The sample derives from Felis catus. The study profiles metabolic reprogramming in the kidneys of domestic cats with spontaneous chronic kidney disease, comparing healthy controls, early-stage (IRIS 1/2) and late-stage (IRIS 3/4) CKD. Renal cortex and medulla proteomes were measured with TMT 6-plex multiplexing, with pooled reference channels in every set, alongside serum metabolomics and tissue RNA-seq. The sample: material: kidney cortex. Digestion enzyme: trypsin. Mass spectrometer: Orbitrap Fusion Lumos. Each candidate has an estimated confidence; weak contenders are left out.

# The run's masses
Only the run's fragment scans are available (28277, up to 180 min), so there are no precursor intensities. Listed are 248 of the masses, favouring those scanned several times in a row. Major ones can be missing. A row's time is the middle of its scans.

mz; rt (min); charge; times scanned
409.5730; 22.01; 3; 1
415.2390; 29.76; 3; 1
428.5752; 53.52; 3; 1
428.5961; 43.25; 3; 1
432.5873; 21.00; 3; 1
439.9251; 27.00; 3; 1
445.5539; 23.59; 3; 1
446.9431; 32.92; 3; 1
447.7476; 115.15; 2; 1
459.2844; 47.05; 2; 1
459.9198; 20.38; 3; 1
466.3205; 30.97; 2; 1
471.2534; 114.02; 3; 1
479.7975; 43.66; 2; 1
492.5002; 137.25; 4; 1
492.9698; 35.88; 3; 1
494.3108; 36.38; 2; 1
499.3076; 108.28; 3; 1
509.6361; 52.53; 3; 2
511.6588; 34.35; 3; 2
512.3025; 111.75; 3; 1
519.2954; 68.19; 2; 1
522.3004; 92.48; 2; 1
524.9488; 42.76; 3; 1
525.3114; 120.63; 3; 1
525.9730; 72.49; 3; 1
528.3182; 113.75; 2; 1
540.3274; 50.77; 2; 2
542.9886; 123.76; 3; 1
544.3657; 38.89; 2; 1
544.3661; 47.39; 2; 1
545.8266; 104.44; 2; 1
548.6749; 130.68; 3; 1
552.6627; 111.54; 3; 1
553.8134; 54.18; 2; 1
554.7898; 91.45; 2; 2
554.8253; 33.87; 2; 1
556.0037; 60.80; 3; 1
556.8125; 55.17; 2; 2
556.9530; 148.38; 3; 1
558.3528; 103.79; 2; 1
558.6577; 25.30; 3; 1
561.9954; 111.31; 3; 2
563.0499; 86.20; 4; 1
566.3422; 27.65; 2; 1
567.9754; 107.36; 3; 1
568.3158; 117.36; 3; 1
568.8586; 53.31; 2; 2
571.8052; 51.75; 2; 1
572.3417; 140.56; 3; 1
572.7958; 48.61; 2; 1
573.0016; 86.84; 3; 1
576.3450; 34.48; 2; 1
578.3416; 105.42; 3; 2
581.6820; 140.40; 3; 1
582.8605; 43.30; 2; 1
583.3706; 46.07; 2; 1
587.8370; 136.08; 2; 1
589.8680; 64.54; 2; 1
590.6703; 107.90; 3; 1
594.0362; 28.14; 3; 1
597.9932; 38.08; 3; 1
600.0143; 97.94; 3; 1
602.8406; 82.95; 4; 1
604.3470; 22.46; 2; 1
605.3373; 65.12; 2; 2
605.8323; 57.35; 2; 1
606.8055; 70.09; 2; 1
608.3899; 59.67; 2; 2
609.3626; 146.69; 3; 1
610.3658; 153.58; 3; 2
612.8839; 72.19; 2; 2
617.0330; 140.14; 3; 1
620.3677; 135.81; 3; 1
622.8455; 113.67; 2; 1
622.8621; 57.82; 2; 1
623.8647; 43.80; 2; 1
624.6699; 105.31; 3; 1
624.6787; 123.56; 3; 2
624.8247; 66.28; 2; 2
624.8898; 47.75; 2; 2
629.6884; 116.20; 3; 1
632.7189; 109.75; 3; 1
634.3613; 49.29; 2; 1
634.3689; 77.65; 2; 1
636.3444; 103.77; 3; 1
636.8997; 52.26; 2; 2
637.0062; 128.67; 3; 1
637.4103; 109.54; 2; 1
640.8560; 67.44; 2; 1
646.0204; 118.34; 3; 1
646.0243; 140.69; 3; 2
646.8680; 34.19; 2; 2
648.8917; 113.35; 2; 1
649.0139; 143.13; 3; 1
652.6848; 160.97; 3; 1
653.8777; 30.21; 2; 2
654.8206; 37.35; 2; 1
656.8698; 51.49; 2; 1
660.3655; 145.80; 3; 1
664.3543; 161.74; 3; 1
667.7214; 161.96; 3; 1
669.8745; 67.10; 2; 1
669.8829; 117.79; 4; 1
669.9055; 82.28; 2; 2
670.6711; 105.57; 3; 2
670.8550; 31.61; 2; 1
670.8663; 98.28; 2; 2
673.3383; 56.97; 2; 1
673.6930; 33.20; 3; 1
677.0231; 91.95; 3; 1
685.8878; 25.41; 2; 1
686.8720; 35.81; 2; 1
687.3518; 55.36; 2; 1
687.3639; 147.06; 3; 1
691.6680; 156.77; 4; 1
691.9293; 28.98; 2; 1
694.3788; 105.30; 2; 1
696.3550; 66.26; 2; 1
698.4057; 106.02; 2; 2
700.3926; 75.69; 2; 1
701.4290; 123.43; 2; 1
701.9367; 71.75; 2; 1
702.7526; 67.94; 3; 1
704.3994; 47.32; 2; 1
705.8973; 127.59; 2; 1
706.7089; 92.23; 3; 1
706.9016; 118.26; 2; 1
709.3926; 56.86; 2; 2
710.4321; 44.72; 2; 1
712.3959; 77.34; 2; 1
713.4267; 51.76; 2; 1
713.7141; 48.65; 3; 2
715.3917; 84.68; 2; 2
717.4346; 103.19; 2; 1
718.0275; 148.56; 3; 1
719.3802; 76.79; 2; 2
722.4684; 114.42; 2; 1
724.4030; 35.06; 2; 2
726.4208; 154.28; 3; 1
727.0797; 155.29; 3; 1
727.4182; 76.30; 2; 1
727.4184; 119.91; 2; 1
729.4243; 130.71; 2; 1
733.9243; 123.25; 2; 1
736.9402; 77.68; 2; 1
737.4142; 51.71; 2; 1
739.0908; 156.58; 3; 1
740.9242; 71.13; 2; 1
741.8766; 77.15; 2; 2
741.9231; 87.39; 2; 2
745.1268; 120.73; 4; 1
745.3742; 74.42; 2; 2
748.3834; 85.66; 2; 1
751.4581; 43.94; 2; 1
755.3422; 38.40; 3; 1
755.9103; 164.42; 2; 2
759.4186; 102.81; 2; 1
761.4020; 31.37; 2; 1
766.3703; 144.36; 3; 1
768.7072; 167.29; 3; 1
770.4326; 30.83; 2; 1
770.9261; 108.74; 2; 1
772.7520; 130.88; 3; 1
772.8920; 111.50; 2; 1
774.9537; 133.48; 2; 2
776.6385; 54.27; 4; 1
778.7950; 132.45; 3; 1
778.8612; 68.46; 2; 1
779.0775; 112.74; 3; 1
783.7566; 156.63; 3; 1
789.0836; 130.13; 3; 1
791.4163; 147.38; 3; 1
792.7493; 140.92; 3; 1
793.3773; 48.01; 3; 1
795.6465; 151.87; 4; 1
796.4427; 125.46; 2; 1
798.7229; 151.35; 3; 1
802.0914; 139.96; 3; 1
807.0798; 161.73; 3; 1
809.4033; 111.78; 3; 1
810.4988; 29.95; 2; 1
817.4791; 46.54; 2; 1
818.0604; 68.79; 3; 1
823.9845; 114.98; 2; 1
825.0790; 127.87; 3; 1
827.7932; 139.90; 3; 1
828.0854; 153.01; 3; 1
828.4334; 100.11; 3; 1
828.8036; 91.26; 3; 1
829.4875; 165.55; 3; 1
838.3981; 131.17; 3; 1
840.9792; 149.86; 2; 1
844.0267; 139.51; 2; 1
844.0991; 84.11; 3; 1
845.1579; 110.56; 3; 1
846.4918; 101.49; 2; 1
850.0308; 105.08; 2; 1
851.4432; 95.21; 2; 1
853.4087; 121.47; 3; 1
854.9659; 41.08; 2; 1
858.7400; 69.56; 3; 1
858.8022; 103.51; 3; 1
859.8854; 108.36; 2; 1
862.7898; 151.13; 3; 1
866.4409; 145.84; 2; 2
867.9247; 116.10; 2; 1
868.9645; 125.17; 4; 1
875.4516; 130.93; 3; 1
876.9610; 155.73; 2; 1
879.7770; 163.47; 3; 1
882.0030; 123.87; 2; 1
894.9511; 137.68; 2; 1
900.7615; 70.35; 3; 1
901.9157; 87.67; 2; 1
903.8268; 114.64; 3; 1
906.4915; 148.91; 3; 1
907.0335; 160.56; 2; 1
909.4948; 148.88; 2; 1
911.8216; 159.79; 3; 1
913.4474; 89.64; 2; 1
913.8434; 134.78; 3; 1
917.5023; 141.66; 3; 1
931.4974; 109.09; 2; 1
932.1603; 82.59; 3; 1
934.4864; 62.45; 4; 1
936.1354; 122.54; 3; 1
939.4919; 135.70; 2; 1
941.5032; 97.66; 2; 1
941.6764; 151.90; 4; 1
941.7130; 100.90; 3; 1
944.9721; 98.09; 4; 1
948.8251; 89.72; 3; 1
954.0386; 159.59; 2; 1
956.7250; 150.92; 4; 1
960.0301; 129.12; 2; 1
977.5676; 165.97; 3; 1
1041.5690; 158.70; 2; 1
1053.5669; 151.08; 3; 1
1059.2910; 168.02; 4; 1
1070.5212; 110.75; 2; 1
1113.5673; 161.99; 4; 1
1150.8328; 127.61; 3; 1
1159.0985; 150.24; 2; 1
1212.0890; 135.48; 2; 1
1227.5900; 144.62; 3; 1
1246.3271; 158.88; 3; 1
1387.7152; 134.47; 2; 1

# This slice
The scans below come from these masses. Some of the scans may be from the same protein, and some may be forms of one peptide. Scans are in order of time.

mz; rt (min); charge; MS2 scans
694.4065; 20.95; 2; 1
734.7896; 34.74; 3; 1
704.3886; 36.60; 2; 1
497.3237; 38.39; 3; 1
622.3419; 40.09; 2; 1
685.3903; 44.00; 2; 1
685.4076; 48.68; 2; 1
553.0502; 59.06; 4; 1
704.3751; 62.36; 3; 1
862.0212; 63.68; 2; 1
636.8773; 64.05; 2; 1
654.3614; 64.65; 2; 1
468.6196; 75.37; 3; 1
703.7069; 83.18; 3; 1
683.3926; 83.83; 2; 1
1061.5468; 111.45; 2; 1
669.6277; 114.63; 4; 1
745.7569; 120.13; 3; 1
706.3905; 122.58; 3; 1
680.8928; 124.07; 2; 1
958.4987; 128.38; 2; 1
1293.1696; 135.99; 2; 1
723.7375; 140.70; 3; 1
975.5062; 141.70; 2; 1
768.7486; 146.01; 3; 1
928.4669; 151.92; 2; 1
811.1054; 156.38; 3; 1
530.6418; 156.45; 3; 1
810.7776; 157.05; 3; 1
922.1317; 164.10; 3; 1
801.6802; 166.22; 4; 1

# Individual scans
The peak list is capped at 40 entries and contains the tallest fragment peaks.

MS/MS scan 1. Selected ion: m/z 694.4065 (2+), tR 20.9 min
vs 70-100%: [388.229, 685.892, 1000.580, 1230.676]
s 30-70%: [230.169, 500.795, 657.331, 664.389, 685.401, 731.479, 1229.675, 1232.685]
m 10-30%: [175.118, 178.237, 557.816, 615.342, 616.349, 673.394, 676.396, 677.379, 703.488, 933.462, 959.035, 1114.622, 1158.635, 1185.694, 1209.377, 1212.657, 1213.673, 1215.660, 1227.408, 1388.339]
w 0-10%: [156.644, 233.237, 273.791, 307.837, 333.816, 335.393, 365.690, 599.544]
Peptide matches:
#1 (+229.16)-SGK(+229.16)PGDNVR [probable]
Assigned peaks: 175.118 (y1); 388.229 (y3); 657.331 (y6); 731.479 (b3); 1000.580 (b6); 500.795 (b6²⁺); 1114.622 (b7); 557.816 (b7²⁺); 703.488 (a3); 685.401 (p-H2O²⁺); 685.892 (p-NH3²⁺); 230.169 (intact tag)

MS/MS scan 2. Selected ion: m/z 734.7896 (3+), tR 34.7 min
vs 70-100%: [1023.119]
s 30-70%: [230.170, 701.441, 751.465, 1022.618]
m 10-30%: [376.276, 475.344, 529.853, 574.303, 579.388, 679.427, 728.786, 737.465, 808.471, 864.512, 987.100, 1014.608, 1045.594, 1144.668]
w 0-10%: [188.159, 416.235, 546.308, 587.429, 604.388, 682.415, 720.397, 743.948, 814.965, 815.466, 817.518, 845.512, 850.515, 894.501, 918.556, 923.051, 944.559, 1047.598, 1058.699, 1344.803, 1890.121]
Peptide matches:
#1 (+229.16)-K(+229.16)EEAEVK(+229.16)PEVK(+229.16) [confident]
Assigned peaks: 376.276 (y1); 475.344 (y2); 604.388 (y3); 701.441 (y4); 1058.699 (y5); 529.853 (y5²⁺); 579.388 (y6²⁺); 679.427 (y8²⁺); 743.948 (y9²⁺); 808.471 (y10²⁺); 587.429 (b1); 845.512 (b3); 1045.594 (b5); 1144.668 (b6); 751.465 (b7²⁺); 864.512 (b9²⁺); 817.518 (a3); 728.786 (p-H2O³⁺); 230.170 (intact tag)

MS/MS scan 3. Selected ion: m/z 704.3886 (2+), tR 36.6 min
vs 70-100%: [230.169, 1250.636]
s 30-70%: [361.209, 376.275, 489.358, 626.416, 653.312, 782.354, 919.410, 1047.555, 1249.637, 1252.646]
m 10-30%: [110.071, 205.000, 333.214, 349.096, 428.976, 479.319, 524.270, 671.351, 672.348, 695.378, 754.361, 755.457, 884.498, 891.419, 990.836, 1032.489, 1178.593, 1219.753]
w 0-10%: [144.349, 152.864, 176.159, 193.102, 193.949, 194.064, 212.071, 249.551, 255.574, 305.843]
Peptide matches:
#1 (+229.16)-MYEEHLK(+229.16) [confident]
Assigned peaks: 376.275 (y1); 489.358 (y2); 626.416 (y3); 755.457 (y4); 884.498 (y5); 1047.555 (y6); 361.209 (b1); 524.270 (b2); 653.312 (b3); 782.354 (b4); 919.410 (b5); 1032.489 (b6); 333.214 (a1); 754.361 (a4); 891.419 (a5); 695.378 (p-H2O²⁺); 110.071 (immonium H); 230.169 (intact tag)

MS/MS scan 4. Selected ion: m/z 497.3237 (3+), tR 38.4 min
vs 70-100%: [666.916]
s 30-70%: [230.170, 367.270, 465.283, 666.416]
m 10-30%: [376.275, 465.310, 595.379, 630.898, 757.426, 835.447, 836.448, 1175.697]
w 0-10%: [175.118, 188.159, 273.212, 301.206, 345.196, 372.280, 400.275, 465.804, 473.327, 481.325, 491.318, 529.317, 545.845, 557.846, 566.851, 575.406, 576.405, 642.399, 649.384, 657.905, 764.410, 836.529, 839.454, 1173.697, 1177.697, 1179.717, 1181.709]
Peptide matches:
#1 (+229.16)-AVELDK(+229.16)K(+229.16) [likely]
#2 (+229.16)-AVEIDK(+229.16)K(+229.16) [unlikely]
Assigned peaks for the leading candidate: 376.275 (y1); 367.270 (y2²⁺); 481.325 (y4²⁺); 545.845 (y5²⁺); 595.379 (y6²⁺); 301.206 (b1); 400.275 (b2); 529.317 (b3); 642.399 (b4); 757.426 (b5); 557.846 (b6²⁺); 273.212 (a1); 372.280 (a2); 491.318 (p-H2O³⁺); 230.170 (intact tag)

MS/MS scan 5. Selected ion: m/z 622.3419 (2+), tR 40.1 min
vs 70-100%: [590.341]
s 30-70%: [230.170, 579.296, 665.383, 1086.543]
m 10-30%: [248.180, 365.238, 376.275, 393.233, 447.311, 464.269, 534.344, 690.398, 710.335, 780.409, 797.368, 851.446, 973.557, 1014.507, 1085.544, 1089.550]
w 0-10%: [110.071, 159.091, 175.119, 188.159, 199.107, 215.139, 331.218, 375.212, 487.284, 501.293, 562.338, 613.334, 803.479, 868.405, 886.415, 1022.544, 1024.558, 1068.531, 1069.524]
Peptide matches:
#1 (+229.16)-YADMSAK(+229.16) [confident]
Assigned peaks: 376.275 (y1); 447.311 (y2); 534.344 (y3); 665.383 (y4); 780.409 (y5); 851.446 (y6); 393.233 (b1); 464.269 (b2); 579.296 (b3); 710.335 (b4); 797.368 (b5); 868.405 (b6); 365.238 (a1); 613.334 (p-H2O²⁺); 230.170 (intact tag)

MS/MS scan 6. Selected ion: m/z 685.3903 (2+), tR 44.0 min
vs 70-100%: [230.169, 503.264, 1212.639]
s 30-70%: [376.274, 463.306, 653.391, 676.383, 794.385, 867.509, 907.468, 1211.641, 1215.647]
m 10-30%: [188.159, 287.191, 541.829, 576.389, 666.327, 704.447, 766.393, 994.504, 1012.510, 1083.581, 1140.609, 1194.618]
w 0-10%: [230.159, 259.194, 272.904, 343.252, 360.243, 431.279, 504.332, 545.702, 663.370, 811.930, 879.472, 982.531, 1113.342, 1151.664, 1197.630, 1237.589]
Peptide matches:
#1 (+229.16)-GTDYQLSK(+229.16) [confident]
Assigned peaks: 376.274 (y1); 463.306 (y2); 576.389 (y3); 704.447 (y4); 867.509 (y5); 982.531 (y6); 1083.581 (y7); 287.191 (b1); 503.264 (b3); 666.327 (b4); 794.385 (b5); 907.468 (b6); 994.504 (b7); 259.194 (a1); 360.243 (a2); 766.393 (a5); 879.472 (a6); 676.383 (p-H2O²⁺); 230.169 (intact tag)

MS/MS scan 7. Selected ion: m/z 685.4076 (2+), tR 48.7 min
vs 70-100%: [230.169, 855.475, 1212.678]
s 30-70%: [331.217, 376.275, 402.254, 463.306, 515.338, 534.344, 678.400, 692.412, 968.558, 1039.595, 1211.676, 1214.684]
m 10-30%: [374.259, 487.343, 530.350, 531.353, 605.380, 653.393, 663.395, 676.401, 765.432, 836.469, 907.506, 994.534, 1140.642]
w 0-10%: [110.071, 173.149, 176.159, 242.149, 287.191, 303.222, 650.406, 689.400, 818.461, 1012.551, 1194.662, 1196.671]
Peptide matches:
#1 (+229.16)-TALYSAASK(+229.16) [confident]
Assigned peaks: 376.275 (y1); 463.306 (y2); 534.344 (y3); 605.380 (y4); 692.412 (y5); 855.475 (y6); 968.558 (y7); 1039.595 (y8); 331.217 (b1); 402.254 (b2); 515.338 (b3); 678.400 (b4); 765.432 (b5); 836.469 (b6); 907.506 (b7); 994.534 (b8); 818.461 (b6-H2O); 303.222 (a1); 374.259 (a2); 487.343 (a3); 650.406 (a4); 676.401 (p-H2O²⁺); 230.169 (intact tag)

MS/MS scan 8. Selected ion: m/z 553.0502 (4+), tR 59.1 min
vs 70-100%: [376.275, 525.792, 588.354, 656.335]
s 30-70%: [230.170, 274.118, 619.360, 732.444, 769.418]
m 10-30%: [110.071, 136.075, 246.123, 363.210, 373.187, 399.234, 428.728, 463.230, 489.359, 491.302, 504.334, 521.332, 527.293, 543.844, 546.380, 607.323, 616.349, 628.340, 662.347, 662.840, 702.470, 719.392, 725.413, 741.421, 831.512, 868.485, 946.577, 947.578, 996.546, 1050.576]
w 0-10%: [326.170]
Peptide matches:
#1 RELQELVQYPVEHPDK(+229.16) [confident]
Assigned peaks: 376.275 (y1); 491.302 (y2); 588.354 (y3); 725.413 (y4); 363.210 (y4²⁺); 1050.576 (y7); 525.792 (y7²⁺); 607.323 (y8²⁺); 399.234 (b3); 527.293 (b4); 656.335 (b5); 769.418 (b6); 868.485 (b7); 996.546 (b8); 662.347 (y9-H2O²⁺); 662.840 (y9-NH3²⁺); 628.340 (a5); 741.421 (a6); 326.170 (int(PVE)); 463.230 (int(PVEH)); 110.071 (immonium H); 136.075 (immonium Y); 230.170 (intact tag)

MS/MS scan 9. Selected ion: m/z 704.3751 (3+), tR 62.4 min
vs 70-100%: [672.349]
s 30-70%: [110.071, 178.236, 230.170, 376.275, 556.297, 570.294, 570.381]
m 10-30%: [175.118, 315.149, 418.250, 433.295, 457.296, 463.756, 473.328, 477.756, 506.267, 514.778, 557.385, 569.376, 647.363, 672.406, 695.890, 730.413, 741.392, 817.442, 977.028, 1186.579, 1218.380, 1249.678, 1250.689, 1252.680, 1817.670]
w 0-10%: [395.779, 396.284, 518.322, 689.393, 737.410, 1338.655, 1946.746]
Peptide matches:
#1 (+229.16)-NIIC(+57.02)SHGQWSEPPK(+229.16) [confident]
Assigned peaks: 376.275 (y1); 473.328 (y2); 457.296 (b2); 570.381 (b3); 730.413 (b4); 817.442 (b5); 477.756 (b6²⁺); 506.267 (b7²⁺); 570.294 (b8²⁺); 110.071 (immonium H); 230.170 (intact tag)

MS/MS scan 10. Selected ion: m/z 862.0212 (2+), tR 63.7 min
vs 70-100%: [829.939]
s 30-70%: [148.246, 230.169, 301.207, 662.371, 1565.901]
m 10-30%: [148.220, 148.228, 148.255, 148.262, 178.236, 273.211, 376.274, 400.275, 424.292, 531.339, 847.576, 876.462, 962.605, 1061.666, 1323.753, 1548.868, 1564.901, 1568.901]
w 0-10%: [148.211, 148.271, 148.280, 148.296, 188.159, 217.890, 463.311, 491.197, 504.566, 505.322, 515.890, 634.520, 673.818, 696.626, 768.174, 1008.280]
Peptide matches:
#1 (+229.16)-AVFDVDNK(+229.16)K(+229.16) [confident]
Assigned peaks: 376.274 (y1); 847.576 (y3); 962.605 (y4); 1061.666 (y5); 531.339 (y5²⁺); 1323.753 (y7); 301.207 (b1); 400.275 (b2); 662.371 (b4); 876.462 (b6); 273.211 (a1); 230.169 (intact tag)

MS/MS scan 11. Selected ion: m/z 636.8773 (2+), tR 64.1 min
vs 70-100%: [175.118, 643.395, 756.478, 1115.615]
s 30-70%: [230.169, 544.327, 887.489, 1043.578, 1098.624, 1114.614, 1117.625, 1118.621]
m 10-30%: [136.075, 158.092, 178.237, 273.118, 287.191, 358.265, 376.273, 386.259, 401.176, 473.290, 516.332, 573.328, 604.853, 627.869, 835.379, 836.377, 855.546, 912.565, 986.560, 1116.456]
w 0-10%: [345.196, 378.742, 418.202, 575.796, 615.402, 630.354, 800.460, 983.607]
Peptide matches:
#1 (+229.16)-GVSAVIVGADR [confident]
Assigned peaks: 175.118 (y1); 418.202 (y4); 630.354 (y6); 800.460 (y8); 887.489 (y9); 986.560 (y10); 287.191 (b1); 386.259 (b2); 473.290 (b3); 544.327 (b4); 643.395 (b5); 756.478 (b6); 855.546 (b7); 912.565 (b8); 983.607 (b9); 1098.624 (b10); 158.092 (y1-NH3); 273.118 (y2-NH3); 401.176 (y4-NH3); 358.265 (a2); 516.332 (a4); 615.402 (a5); 627.869 (p-H2O²⁺); 230.169 (intact tag)

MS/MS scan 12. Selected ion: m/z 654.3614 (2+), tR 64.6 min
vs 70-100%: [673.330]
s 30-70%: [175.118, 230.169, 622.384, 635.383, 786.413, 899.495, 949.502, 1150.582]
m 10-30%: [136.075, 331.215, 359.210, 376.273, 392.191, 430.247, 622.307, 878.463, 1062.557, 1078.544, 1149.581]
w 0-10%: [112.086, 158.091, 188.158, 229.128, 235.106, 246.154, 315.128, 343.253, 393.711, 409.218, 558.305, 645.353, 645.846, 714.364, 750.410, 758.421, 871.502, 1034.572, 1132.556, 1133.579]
Peptide matches:
#1 (+229.16)-EAQDILYAR [confident]
Assigned peaks: 175.118 (y1); 246.154 (y2); 409.218 (y3); 635.383 (y5); 750.410 (y6); 878.463 (y7); 949.502 (y8); 359.210 (b1); 430.247 (b2); 558.305 (b3); 673.330 (b4); 786.413 (b5); 899.495 (b6); 1062.557 (b7); 158.091 (y1-NH3); 229.128 (y2-NH3); 392.191 (y3-NH3); 331.215 (a1); 758.421 (a5); 871.502 (a6); 645.353 (p-H2O²⁺); 645.846 (p-NH3²⁺); 235.106 (int(YA)); 315.128 (int(AQD)); 112.086 (immonium R-NH3); 136.075 (immonium Y); 230.169 (intact tag)

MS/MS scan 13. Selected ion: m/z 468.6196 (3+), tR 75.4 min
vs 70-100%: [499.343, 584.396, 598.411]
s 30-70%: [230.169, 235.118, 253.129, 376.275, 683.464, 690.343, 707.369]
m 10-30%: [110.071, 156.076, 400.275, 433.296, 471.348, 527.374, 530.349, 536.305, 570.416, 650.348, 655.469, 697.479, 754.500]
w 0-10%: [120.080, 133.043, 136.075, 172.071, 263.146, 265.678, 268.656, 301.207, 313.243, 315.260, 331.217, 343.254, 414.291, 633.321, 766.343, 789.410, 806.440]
Peptide matches:
#1 (+229.16)-IGVVVGNC(+57.02)K(+229.16) [confident]
Assigned peaks: 376.275 (y1); 536.305 (y2); 268.656 (y2²⁺); 650.348 (y3); 707.369 (y4); 806.440 (y5); 343.254 (b1); 400.275 (b2); 499.343 (b3); 598.411 (b4); 697.479 (b5); 754.500 (b6); 633.321 (y3-NH3); 690.343 (y4-NH3); 789.410 (y5-NH3); 315.260 (a1); 471.348 (a3); 570.416 (a4); 172.071 (int(GN)); 133.043 (immonium C(cam)); 230.169 (intact tag)

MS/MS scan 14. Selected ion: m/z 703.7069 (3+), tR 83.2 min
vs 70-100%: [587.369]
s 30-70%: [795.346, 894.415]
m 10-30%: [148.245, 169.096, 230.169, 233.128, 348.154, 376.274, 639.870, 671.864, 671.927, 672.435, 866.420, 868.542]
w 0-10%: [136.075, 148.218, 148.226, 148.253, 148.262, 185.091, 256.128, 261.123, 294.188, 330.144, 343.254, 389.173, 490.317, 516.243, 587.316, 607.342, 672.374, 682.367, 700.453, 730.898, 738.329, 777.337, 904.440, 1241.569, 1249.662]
Peptide matches:
#1 (+229.16)-SSC(+57.02)SSGVPYSPAIPNK(+229.16) [confident]
Assigned peaks: 376.274 (y1); 490.317 (y2); 587.369 (y3); 294.188 (y3²⁺); 700.453 (y4); 868.542 (y6); 738.329 (b5); 795.346 (b6); 894.415 (b7); 1241.569 (b10); 777.337 (b6-H2O); 866.420 (a7); 169.096 (int(PA)); 185.091 (int(SP)); 233.128 (int(PY-CO)); 256.128 (int(SPA)); 261.123 (int(PY)); 330.144 (int(PYS-H2O)); 348.154 (int(PYS)); 516.243 (int(PYSPA)); 136.075 (immonium Y); 230.169 (intact tag)

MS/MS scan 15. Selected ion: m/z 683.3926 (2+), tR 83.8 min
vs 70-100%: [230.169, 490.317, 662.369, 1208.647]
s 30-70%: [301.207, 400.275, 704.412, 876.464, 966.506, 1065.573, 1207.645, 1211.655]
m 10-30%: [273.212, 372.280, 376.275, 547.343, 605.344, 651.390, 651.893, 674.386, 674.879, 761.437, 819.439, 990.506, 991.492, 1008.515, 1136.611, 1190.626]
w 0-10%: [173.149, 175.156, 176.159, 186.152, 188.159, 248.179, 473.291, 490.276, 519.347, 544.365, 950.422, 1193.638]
Compared with scan 10, the neutral mass is about 357.26 Da lighter. Shared peaks include that scan's b1, b2, b4, b6 and y1. Shifted by that mass: scan 10's y3 to 490.317 (y2 here), y4 to 605.344 (y3 here), y5 to 704.412 (y4 here), y7 to 966.506 (y6 here).
Peptide matches:
#1 (+229.16)-AVFDVDNK(+229.16) [confident]
Assigned peaks: 376.275 (y1); 490.317 (y2); 605.344 (y3); 704.412 (y4); 819.439 (y5); 966.506 (y6); 1065.573 (y7); 301.207 (b1); 400.275 (b2); 547.343 (b3); 662.369 (b4); 761.437 (b5); 876.464 (b6); 990.506 (b7); 473.291 (y2-NH3); 273.212 (a1); 372.280 (a2); 519.347 (a3); 674.386 (p-H2O²⁺); 674.879 (p-NH3²⁺); 230.169 (intact tag)

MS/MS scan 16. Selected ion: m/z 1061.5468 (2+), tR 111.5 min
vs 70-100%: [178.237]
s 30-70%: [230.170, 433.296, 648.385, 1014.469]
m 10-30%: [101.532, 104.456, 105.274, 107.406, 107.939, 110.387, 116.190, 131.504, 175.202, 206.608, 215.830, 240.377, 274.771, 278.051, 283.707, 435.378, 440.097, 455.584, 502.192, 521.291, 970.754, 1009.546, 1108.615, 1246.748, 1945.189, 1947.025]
Peptide matches:
#1 (+229.16)-YQYNTDVVFDSQGK(+229.16) [probable]
Assigned peaks: 433.296 (y2); 648.385 (y4); 1009.546 (y7); 1108.615 (y8); 521.291 (b2); 1014.469 (b6); 230.170 (intact tag)

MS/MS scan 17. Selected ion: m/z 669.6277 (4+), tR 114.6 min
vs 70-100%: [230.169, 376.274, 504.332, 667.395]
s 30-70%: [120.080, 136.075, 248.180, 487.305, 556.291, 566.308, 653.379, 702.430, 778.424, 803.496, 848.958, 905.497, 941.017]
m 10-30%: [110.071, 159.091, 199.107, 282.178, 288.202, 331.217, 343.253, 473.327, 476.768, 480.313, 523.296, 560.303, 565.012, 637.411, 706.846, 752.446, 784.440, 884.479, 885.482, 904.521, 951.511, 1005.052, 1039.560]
Peptide matches:
#1 (+229.16)-LHTLEEEK(+229.16)EELAQYQK(+229.16) [confident]
Assigned peaks: 376.274 (y1); 504.332 (y2); 667.395 (y3); 778.424 (y15³⁺); 343.253 (b1); 480.313 (b2); 476.768 (b6²⁺); 784.440 (b9²⁺); 523.296 (b9³⁺); 848.958 (b10²⁺); 566.308 (b10³⁺); 905.497 (b11²⁺); 941.017 (b12²⁺); 1005.052 (b13²⁺); 487.305 (y2-NH3); 1039.560 (y13-NH3²⁺); 282.178 (b3-H2O²⁺); 110.071 (immonium H); 136.075 (immonium Y); 230.169 (intact tag)

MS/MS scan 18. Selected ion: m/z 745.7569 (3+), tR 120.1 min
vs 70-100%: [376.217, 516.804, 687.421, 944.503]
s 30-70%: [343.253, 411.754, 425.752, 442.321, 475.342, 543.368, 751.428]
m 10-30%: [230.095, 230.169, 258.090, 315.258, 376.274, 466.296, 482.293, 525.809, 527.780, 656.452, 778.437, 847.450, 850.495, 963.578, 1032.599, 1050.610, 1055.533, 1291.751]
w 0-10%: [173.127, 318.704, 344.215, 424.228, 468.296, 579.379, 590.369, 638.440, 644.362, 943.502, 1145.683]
Peptide matches:
#1 (+229.16)-VHLGDVISIQPC(+57.02)PDVK(+229.16) [confident]
Assigned peaks: 376.274 (y1); 475.342 (y2); 590.369 (y3); 687.421 (y4); 344.215 (y4²⁺); 847.450 (y5); 424.228 (y5²⁺); 944.503 (y6); 466.296 (b2); 579.379 (b3); 318.704 (b4²⁺); 751.428 (b5); 376.217 (b5²⁺); 850.495 (b6); 425.752 (b6²⁺); 963.578 (b7); 482.293 (b7²⁺); 1050.610 (b8); 525.809 (b8²⁺); 1291.751 (b10); 1055.533 (y7-NH3); 527.780 (y7-H2O²⁺); 1032.599 (b8-H2O); 516.804 (b8-H2O²⁺); 1145.683 (b9-H2O); 230.095 (int(PC(+57.02)-CO)); 258.090 (int(PC(+57.02))); 230.169 (intact tag)

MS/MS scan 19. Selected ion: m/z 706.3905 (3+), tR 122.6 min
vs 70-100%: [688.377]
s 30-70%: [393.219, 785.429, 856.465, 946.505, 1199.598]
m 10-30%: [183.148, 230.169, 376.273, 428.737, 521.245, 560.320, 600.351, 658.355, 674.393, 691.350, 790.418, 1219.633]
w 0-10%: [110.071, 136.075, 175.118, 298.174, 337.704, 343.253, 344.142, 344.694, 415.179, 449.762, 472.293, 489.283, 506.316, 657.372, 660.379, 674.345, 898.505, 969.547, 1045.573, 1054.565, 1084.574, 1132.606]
Peptide matches:
#1 (+229.16)-TASAQPISSVGVVGLGTMGR [confident]
Assigned peaks: 175.118 (y1); 521.245 (y5); 691.350 (y7); 790.418 (y8); 946.505 (y10); 1045.573 (y11); 1132.606 (y12); 1219.633 (y13); 489.283 (b3); 560.320 (b4); 688.377 (b5); 785.429 (b6); 898.505 (b7); 658.355 (y14-NH3²⁺); 1054.565 (b9-H2O); 660.379 (a5); 298.174 (int(PIS)); 230.169 (intact tag)

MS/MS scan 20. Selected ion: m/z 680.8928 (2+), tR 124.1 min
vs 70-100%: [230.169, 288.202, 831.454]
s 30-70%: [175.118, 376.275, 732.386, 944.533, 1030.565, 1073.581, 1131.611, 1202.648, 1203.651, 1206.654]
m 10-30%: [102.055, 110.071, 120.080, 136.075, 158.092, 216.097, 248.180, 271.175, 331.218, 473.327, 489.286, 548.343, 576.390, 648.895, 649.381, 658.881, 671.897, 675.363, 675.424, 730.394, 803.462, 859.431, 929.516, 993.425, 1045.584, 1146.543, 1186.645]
Peptide matches:
#1 (+229.16)-TTGWGVLEIR [confident]
Assigned peaks: 175.118 (y1); 288.202 (y2); 929.516 (y8); 1030.565 (y9); 331.218 (b1); 489.286 (b3); 675.363 (b4); 732.386 (b5); 831.454 (b6); 944.533 (b7); 1073.581 (b8); 158.092 (y1-NH3); 271.175 (y2-NH3); 803.462 (a6); 1045.584 (a8); 102.055 (immonium E); 230.169 (intact tag)

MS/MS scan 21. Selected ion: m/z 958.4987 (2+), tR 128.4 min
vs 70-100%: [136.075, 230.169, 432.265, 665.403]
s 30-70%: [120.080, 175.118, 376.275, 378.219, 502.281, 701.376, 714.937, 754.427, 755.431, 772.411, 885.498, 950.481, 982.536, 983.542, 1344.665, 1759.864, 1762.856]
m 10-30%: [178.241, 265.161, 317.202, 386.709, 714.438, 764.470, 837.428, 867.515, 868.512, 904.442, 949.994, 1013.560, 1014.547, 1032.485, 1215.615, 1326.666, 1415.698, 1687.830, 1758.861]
Peptide matches:
#1 (+229.16)-SGQAQALQYAFFAER [confident]
Assigned peaks: 175.118 (y1); 1215.615 (y10); 317.202 (b1); 502.281 (b3); 701.376 (b5); 772.411 (b6); 885.498 (b7); 1013.560 (b8); 120.080 (immonium F); 136.075 (immonium Y); 230.169 (intact tag)

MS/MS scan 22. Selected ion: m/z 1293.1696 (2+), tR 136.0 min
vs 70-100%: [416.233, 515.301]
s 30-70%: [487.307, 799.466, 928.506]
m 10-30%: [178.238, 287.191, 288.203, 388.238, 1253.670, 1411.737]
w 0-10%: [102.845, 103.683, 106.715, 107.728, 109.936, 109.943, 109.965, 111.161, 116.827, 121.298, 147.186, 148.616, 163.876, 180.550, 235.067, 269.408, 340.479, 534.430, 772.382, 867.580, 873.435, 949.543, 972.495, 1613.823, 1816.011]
Peptide matches:
#1 (+229.16)-GEVPC(+57.02)TVTTASPLDEPTLAELR [confident]
Assigned peaks: 288.203 (y2); 799.466 (y7); 928.506 (y8); 1253.670 (y11); 1411.737 (y13); 1613.823 (y15); 287.191 (b1); 416.233 (b2); 515.301 (b3); 772.382 (b5); 873.435 (b6); 972.495 (b7); 388.238 (a2); 487.307 (a3)

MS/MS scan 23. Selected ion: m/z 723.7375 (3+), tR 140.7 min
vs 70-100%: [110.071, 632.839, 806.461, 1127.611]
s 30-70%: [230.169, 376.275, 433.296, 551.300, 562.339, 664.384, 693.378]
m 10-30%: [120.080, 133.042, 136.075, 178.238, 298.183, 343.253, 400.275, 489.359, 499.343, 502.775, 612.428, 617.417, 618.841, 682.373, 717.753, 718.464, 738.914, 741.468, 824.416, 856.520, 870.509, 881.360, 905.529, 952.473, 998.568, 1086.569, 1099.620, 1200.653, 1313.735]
Peptide matches:
#1 (+229.16)-VAVLEEAGEHVLMEGK(+229.16) [confident]
Assigned peaks: 376.275 (y1); 433.296 (y2); 562.339 (y3); 693.378 (y4); 806.461 (y5); 905.529 (y6); 400.275 (b2); 499.343 (b3); 612.428 (b4); 741.468 (b5); 870.509 (b6); 998.568 (b8); 1127.611 (b9); 632.839 (b10²⁺); 682.373 (b11²⁺); 738.914 (b12²⁺); 1099.620 (a9); 110.071 (immonium H); 230.169 (intact tag)

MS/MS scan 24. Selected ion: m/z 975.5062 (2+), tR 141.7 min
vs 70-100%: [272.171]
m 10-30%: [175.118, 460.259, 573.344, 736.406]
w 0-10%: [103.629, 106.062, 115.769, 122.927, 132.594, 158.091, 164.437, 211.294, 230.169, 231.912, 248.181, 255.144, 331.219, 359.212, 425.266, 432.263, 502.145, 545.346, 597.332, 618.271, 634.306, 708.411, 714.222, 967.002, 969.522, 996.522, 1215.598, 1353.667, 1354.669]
Peptide matches:
#1 (+229.16)-ETIYPYLEDIPDPR [confident]
Assigned peaks: 175.118 (y1); 272.171 (y2); 597.332 (y5); 359.212 (b1); 460.259 (b2); 573.344 (b3); 736.406 (b4); 996.522 (b6); 1353.667 (b9); 158.091 (y1-NH3); 255.144 (y2-NH3); 331.219 (a1); 432.263 (a2); 545.346 (a3); 708.411 (a4); 618.271 (int(PYLED)); 230.169 (intact tag)

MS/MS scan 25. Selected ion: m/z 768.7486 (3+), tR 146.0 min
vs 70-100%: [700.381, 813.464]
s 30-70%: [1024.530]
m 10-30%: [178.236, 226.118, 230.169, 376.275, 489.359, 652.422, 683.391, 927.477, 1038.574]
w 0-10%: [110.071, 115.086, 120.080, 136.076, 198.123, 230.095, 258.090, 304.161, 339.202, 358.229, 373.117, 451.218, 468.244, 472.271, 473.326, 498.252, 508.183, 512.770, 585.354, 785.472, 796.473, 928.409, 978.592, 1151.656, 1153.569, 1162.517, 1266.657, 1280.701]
Peptide matches:
#1 (+229.16)-QNLDIPQLEPC(+57.02)DYLK(+229.16) [confident]
Assigned peaks: 376.275 (y1); 489.359 (y2); 652.422 (y3); 927.477 (y5); 1024.530 (y6); 512.770 (y6²⁺); 1153.569 (y7); 1266.657 (y8); 358.229 (b1); 472.271 (b2); 585.354 (b3); 700.381 (b4); 813.464 (b5); 1038.574 (b7); 1151.656 (b8); 1280.701 (b9); 785.472 (a5); 198.123 (int(PQ-CO)); 226.118 (int(PQ)); 230.095 (int(PC(+57.02)-CO)); 258.090 (int(PC(+57.02))); 339.202 (int(IPQ)); 373.117 (int(PC(+57.02)D)); 468.244 (int(PQLE)); 136.076 (immonium Y); 230.169 (intact tag)

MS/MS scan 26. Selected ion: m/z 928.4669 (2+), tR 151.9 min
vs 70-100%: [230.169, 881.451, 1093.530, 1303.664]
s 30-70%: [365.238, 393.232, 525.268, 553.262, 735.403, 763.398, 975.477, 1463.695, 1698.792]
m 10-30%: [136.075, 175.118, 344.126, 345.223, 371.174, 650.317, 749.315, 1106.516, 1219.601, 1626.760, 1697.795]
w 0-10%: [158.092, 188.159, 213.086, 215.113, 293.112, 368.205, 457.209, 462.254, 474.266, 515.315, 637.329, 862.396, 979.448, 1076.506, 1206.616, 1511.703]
Peptide matches:
#1 (+229.16)-YC(+57.02)PIPDMLYELGR [confident]
Assigned peaks: 175.118 (y1); 345.223 (y3); 474.266 (y4); 637.329 (y5); 881.451 (y7); 1093.530 (y9); 1206.616 (y10); 1303.664 (y11); 1463.695 (y12); 393.232 (b1); 553.262 (b2); 650.317 (b3); 763.398 (b4); 975.477 (b6); 1106.516 (b7); 1219.601 (b8); 1511.703 (b10); 158.092 (y1-NH3); 215.113 (y2-NH3); 979.448 (y8-NH3); 1076.506 (y9-NH3); 365.238 (a1); 525.268 (a2); 735.403 (a4); 213.086 (int(PD)); 293.112 (int(YE)); 344.126 (int(PDM)); 371.174 (int(C(+57.02)PI)); 457.209 (int(IPDM)); 749.315 (int(PDMLYE)); 136.075 (immonium Y); 230.169 (intact tag)

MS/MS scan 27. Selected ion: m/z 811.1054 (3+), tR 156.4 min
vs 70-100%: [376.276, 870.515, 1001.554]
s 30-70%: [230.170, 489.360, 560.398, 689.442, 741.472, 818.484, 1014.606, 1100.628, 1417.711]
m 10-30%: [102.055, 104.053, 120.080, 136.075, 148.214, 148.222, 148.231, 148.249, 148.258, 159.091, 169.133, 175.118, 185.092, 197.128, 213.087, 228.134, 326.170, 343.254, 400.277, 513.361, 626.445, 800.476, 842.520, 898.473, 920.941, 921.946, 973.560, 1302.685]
Peptide matches:
#1 (+229.16)-LGILDEMVN(+0.98)SDPVEEAIK(+229.16) [probable]
Assigned peaks: 376.276 (y1); 489.360 (y2); 560.398 (y3); 689.442 (y4); 818.484 (y5); 1014.606 (y7); 343.254 (b1); 400.277 (b2); 513.361 (b3); 626.445 (b4); 741.472 (b5); 870.515 (b6); 1001.554 (b7); 1100.628 (b8); 1302.685 (b10); 1417.711 (b11); 800.476 (y5-H2O); 842.520 (a6); 973.560 (a7); 169.133 (int(PV-CO)); 185.092 (int(DP-CO)); 197.128 (int(PV)); 213.087 (int(DP)); 326.170 (int(PVE)); 102.055 (immonium E); 104.053 (immonium M); 230.170 (intact tag)

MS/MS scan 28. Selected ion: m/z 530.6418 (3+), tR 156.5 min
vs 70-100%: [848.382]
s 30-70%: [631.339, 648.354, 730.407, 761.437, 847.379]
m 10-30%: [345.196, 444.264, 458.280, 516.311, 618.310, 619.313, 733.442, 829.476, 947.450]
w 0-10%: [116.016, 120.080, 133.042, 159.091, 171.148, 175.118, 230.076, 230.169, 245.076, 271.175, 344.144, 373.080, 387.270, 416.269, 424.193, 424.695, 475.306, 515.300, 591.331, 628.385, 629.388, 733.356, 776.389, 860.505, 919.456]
Peptide matches:
#1 (+229.16)-DVFGIVVDEVIR [confident]
Assigned peaks: 175.118 (y1); 387.270 (y3); 516.311 (y4); 631.339 (y5); 730.407 (y6); 829.476 (y7); 345.196 (b1); 444.264 (b2); 591.331 (b3); 648.354 (b4); 761.437 (b5); 860.505 (b6); 271.175 (y2-NH3); 416.269 (a2); 733.442 (a5); 245.076 (int(DE)); 344.144 (int(VDE)); 120.080 (immonium F); 230.169 (intact tag)

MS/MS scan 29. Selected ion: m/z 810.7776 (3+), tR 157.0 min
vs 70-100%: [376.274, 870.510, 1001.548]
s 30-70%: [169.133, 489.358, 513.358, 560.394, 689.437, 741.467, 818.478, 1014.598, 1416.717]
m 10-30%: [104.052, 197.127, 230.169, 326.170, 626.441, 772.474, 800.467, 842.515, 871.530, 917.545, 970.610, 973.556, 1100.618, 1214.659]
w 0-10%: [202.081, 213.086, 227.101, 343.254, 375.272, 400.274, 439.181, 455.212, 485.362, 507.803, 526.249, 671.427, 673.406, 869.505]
Relative to scan 27, this peptide measures about 0.98 Da lighter. Recurring here: scan 27's b7, b8, y1, y2, y3, y4, y5 and y7. Shifted by that mass: scan 27's b11 to 1416.717.
Peptide matches:
#1 (+229.16)-LGILDEMVNSDPVEEAIK(+229.16) [confident]
Assigned peaks: 376.274 (y1); 489.358 (y2); 560.394 (y3); 689.437 (y4); 818.478 (y5); 917.545 (y6); 1014.598 (y7); 507.803 (y7²⁺); 343.254 (b1); 400.274 (b2); 513.358 (b3); 626.441 (b4); 741.467 (b5); 870.510 (b6); 1001.548 (b7); 1100.618 (b8); 1214.659 (b9); 1416.717 (b11); 671.427 (y4-H2O); 800.467 (y5-H2O); 485.362 (a3); 842.515 (a6); 973.556 (a7); 169.133 (int(PV-CO)); 197.127 (int(PV)); 202.081 (int(NS)); 213.086 (int(DP)); 326.170 (int(PVE)); 455.212 (int(PVEE)); 526.249 (int(PVEEA)); 104.052 (immonium M); 230.169 (intact tag)

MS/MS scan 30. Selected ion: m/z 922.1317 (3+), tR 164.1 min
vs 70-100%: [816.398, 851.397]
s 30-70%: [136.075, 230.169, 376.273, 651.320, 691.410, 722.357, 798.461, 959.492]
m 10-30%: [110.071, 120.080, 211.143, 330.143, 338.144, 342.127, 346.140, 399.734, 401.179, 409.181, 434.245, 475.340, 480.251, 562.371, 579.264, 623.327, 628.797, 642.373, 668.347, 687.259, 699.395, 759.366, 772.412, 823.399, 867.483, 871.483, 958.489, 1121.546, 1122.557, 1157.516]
Peptide matches:
#1 (+229.16)-QQDSQPDEVMDVLEMVESVK(+229.16) [probable]
Assigned peaks: 376.273 (y1); 475.340 (y2); 562.371 (y3); 691.410 (y4); 816.398 (b5); 1157.516 (b8); 342.127 (int(PDE)); 346.140 (int(VMD)); 687.259 (int(PDEVMD)); 230.169 (intact tag)

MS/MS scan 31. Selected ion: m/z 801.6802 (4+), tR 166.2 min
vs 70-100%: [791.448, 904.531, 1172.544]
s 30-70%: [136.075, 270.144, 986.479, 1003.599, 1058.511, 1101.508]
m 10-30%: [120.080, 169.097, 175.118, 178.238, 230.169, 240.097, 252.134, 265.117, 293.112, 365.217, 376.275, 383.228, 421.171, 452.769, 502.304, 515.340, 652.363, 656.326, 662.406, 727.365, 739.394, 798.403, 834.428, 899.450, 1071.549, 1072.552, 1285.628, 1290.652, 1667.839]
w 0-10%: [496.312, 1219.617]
Peptide matches:
#1 (+229.16)-LTAFELVYEQIPATLIADSTAAAAMAHR [confident]
Assigned peaks: 175.118 (y1); 656.326 (y6); 727.365 (y7); 798.403 (y8); 899.450 (y9); 986.479 (y10); 1101.508 (y11); 1172.544 (y12); 1285.628 (y13); 1667.839 (y17); 834.428 (y17²⁺); 515.340 (b3); 662.406 (b4); 791.448 (b5); 904.531 (b6); 1003.599 (b7); 169.097 (int(PA)); 252.134 (int(PAT-H2O)); 265.117 (int(YE-CO)); 270.144 (int(PAT)); 293.112 (int(YE)); 383.228 (int(IPAT)); 421.171 (int(YEQ)); 496.312 (int(PATLI)); 120.080 (immonium F); 136.075 (immonium Y); 230.169 (intact tag)

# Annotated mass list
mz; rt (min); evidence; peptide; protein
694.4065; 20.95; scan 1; (+229.16)-SGK(+229.16)PGDNVR; OXCT1
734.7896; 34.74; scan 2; (+229.16)-K(+229.16)EEAEVK(+229.16)PEVK(+229.16); EIF3J
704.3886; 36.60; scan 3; (+229.16)-MYEEHLK(+229.16); ERH
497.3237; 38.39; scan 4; (+229.16)-AVELDK(+229.16)K(+229.16) (I or L uncertain); EHHADH
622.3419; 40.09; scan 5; (+229.16)-YADMSAK(+229.16); ATP5PO
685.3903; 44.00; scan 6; (+229.16)-GTDYQLSK(+229.16); YARS1
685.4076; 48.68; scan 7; (+229.16)-TALYSAASK(+229.16); ATP5PO
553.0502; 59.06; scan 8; RELQELVQYPVEHPDK(+229.16); VCP
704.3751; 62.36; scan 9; (+229.16)-NIIC(+57.02)SHGQWSEPPK(+229.16); Sushi domain-containing protein (A0ABI7WAM4)
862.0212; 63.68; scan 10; (+229.16)-AVFDVDNK(+229.16)K(+229.16); OXCT1
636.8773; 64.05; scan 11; (+229.16)-GVSAVIVGADR; MRI1
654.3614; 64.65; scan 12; (+229.16)-EAQDILYAR; CLYBL
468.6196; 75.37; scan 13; (+229.16)-IGVVVGNC(+57.02)K(+229.16); EHHADH
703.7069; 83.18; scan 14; (+229.16)-SSC(+57.02)SSGVPYSPAIPNK(+229.16); EXOC7
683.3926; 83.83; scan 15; (+229.16)-AVFDVDNK(+229.16); OXCT1
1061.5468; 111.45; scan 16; (+229.16)-YQYNTDVVFDSQGK(+229.16); VNN1
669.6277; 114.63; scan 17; (+229.16)-LHTLEEEK(+229.16)EELAQYQK(+229.16); SMC3
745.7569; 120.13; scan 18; (+229.16)-VHLGDVISIQPC(+57.02)PDVK(+229.16); VCP
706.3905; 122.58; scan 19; (+229.16)-TASAQPISSVGVVGLGTMGR; EHHADH
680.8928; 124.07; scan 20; (+229.16)-TTGWGVLEIR; PLBD1
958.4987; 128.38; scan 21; (+229.16)-SGQAQALQYAFFAER; EHHADH
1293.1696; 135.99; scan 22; (+229.16)-GEVPC(+57.02)TVTTASPLDEPTLAELR; ATP5PO
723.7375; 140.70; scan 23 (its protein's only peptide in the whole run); (+229.16)-VAVLEEAGEHVLMEGK(+229.16); NUDCD3 (rests on one peptide)
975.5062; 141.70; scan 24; (+229.16)-ETIYPYLEDIPDPR; VNN1
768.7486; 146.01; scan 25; (+229.16)-QNLDIPQLEPC(+57.02)DYLK(+229.16); EHHADH
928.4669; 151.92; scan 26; (+229.16)-YC(+57.02)PIPDMLYELGR; EHHADH
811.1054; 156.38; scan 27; (+229.16)-LGILDEMVN(+0.98)SDPVEEAIK(+229.16); EHHADH
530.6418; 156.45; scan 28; (+229.16)-DVFGIVVDEVIR; CSAD
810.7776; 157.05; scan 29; (+229.16)-LGILDEMVNSDPVEEAIK(+229.16); EHHADH
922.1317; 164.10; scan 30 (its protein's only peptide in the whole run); (+229.16)-QQDSQPDEVMDVLEMVESVK(+229.16); PNN (rests on one peptide)
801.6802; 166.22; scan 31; (+229.16)-LTAFELVYEQIPATLIADSTAAAAMAHR; MRI1

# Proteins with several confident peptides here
- Scans 1, 10 and 15: 3 peptides of Succinyl-CoA:3-ketoacid-coenzyme A transferase (OXCT1, A0ABI7Z214). These scans cover residues 294-302 and 474-482 of its 520 residues.
- Scans 4, 13, 19, 21, 25, 26, 27 and 29: 7 peptides of Peroxisomal bifunctional enzyme (EHHADH, A0ABI8A615). These scans cover residues 249-266, 345-359, 374-393, 408-414, 552-560, 641-653 and 768-782 of its 806 residues.
- Scans 5, 7 and 22: 3 peptides of ATP synthase peripheral stalk subunit OSCP, mitochondrial (ATP5PO, A0ABI7YNG7). These scans cover residues 43-51, 137-158 and 193-199 of its 214 residues.
- Scans 8 and 18: 2 peptides of Transitional endoplasmic reticulum ATPase (VCP, A0ABI7XMA1). These scans cover residues 94-109 and 487-502 of its 747 residues.
- Scans 11 and 31: 2 peptides of Methylthioribose-1-phosphate isomerase (MRI1, A0ABI8AST3). These scans cover residues 210-248 of its 367 residues.
- Scans 16 and 24: 2 peptides of Pantetheinase (VNN1, A0ABI7XA64). These scans cover residues 91-104 and 159-172 of its 519 residues.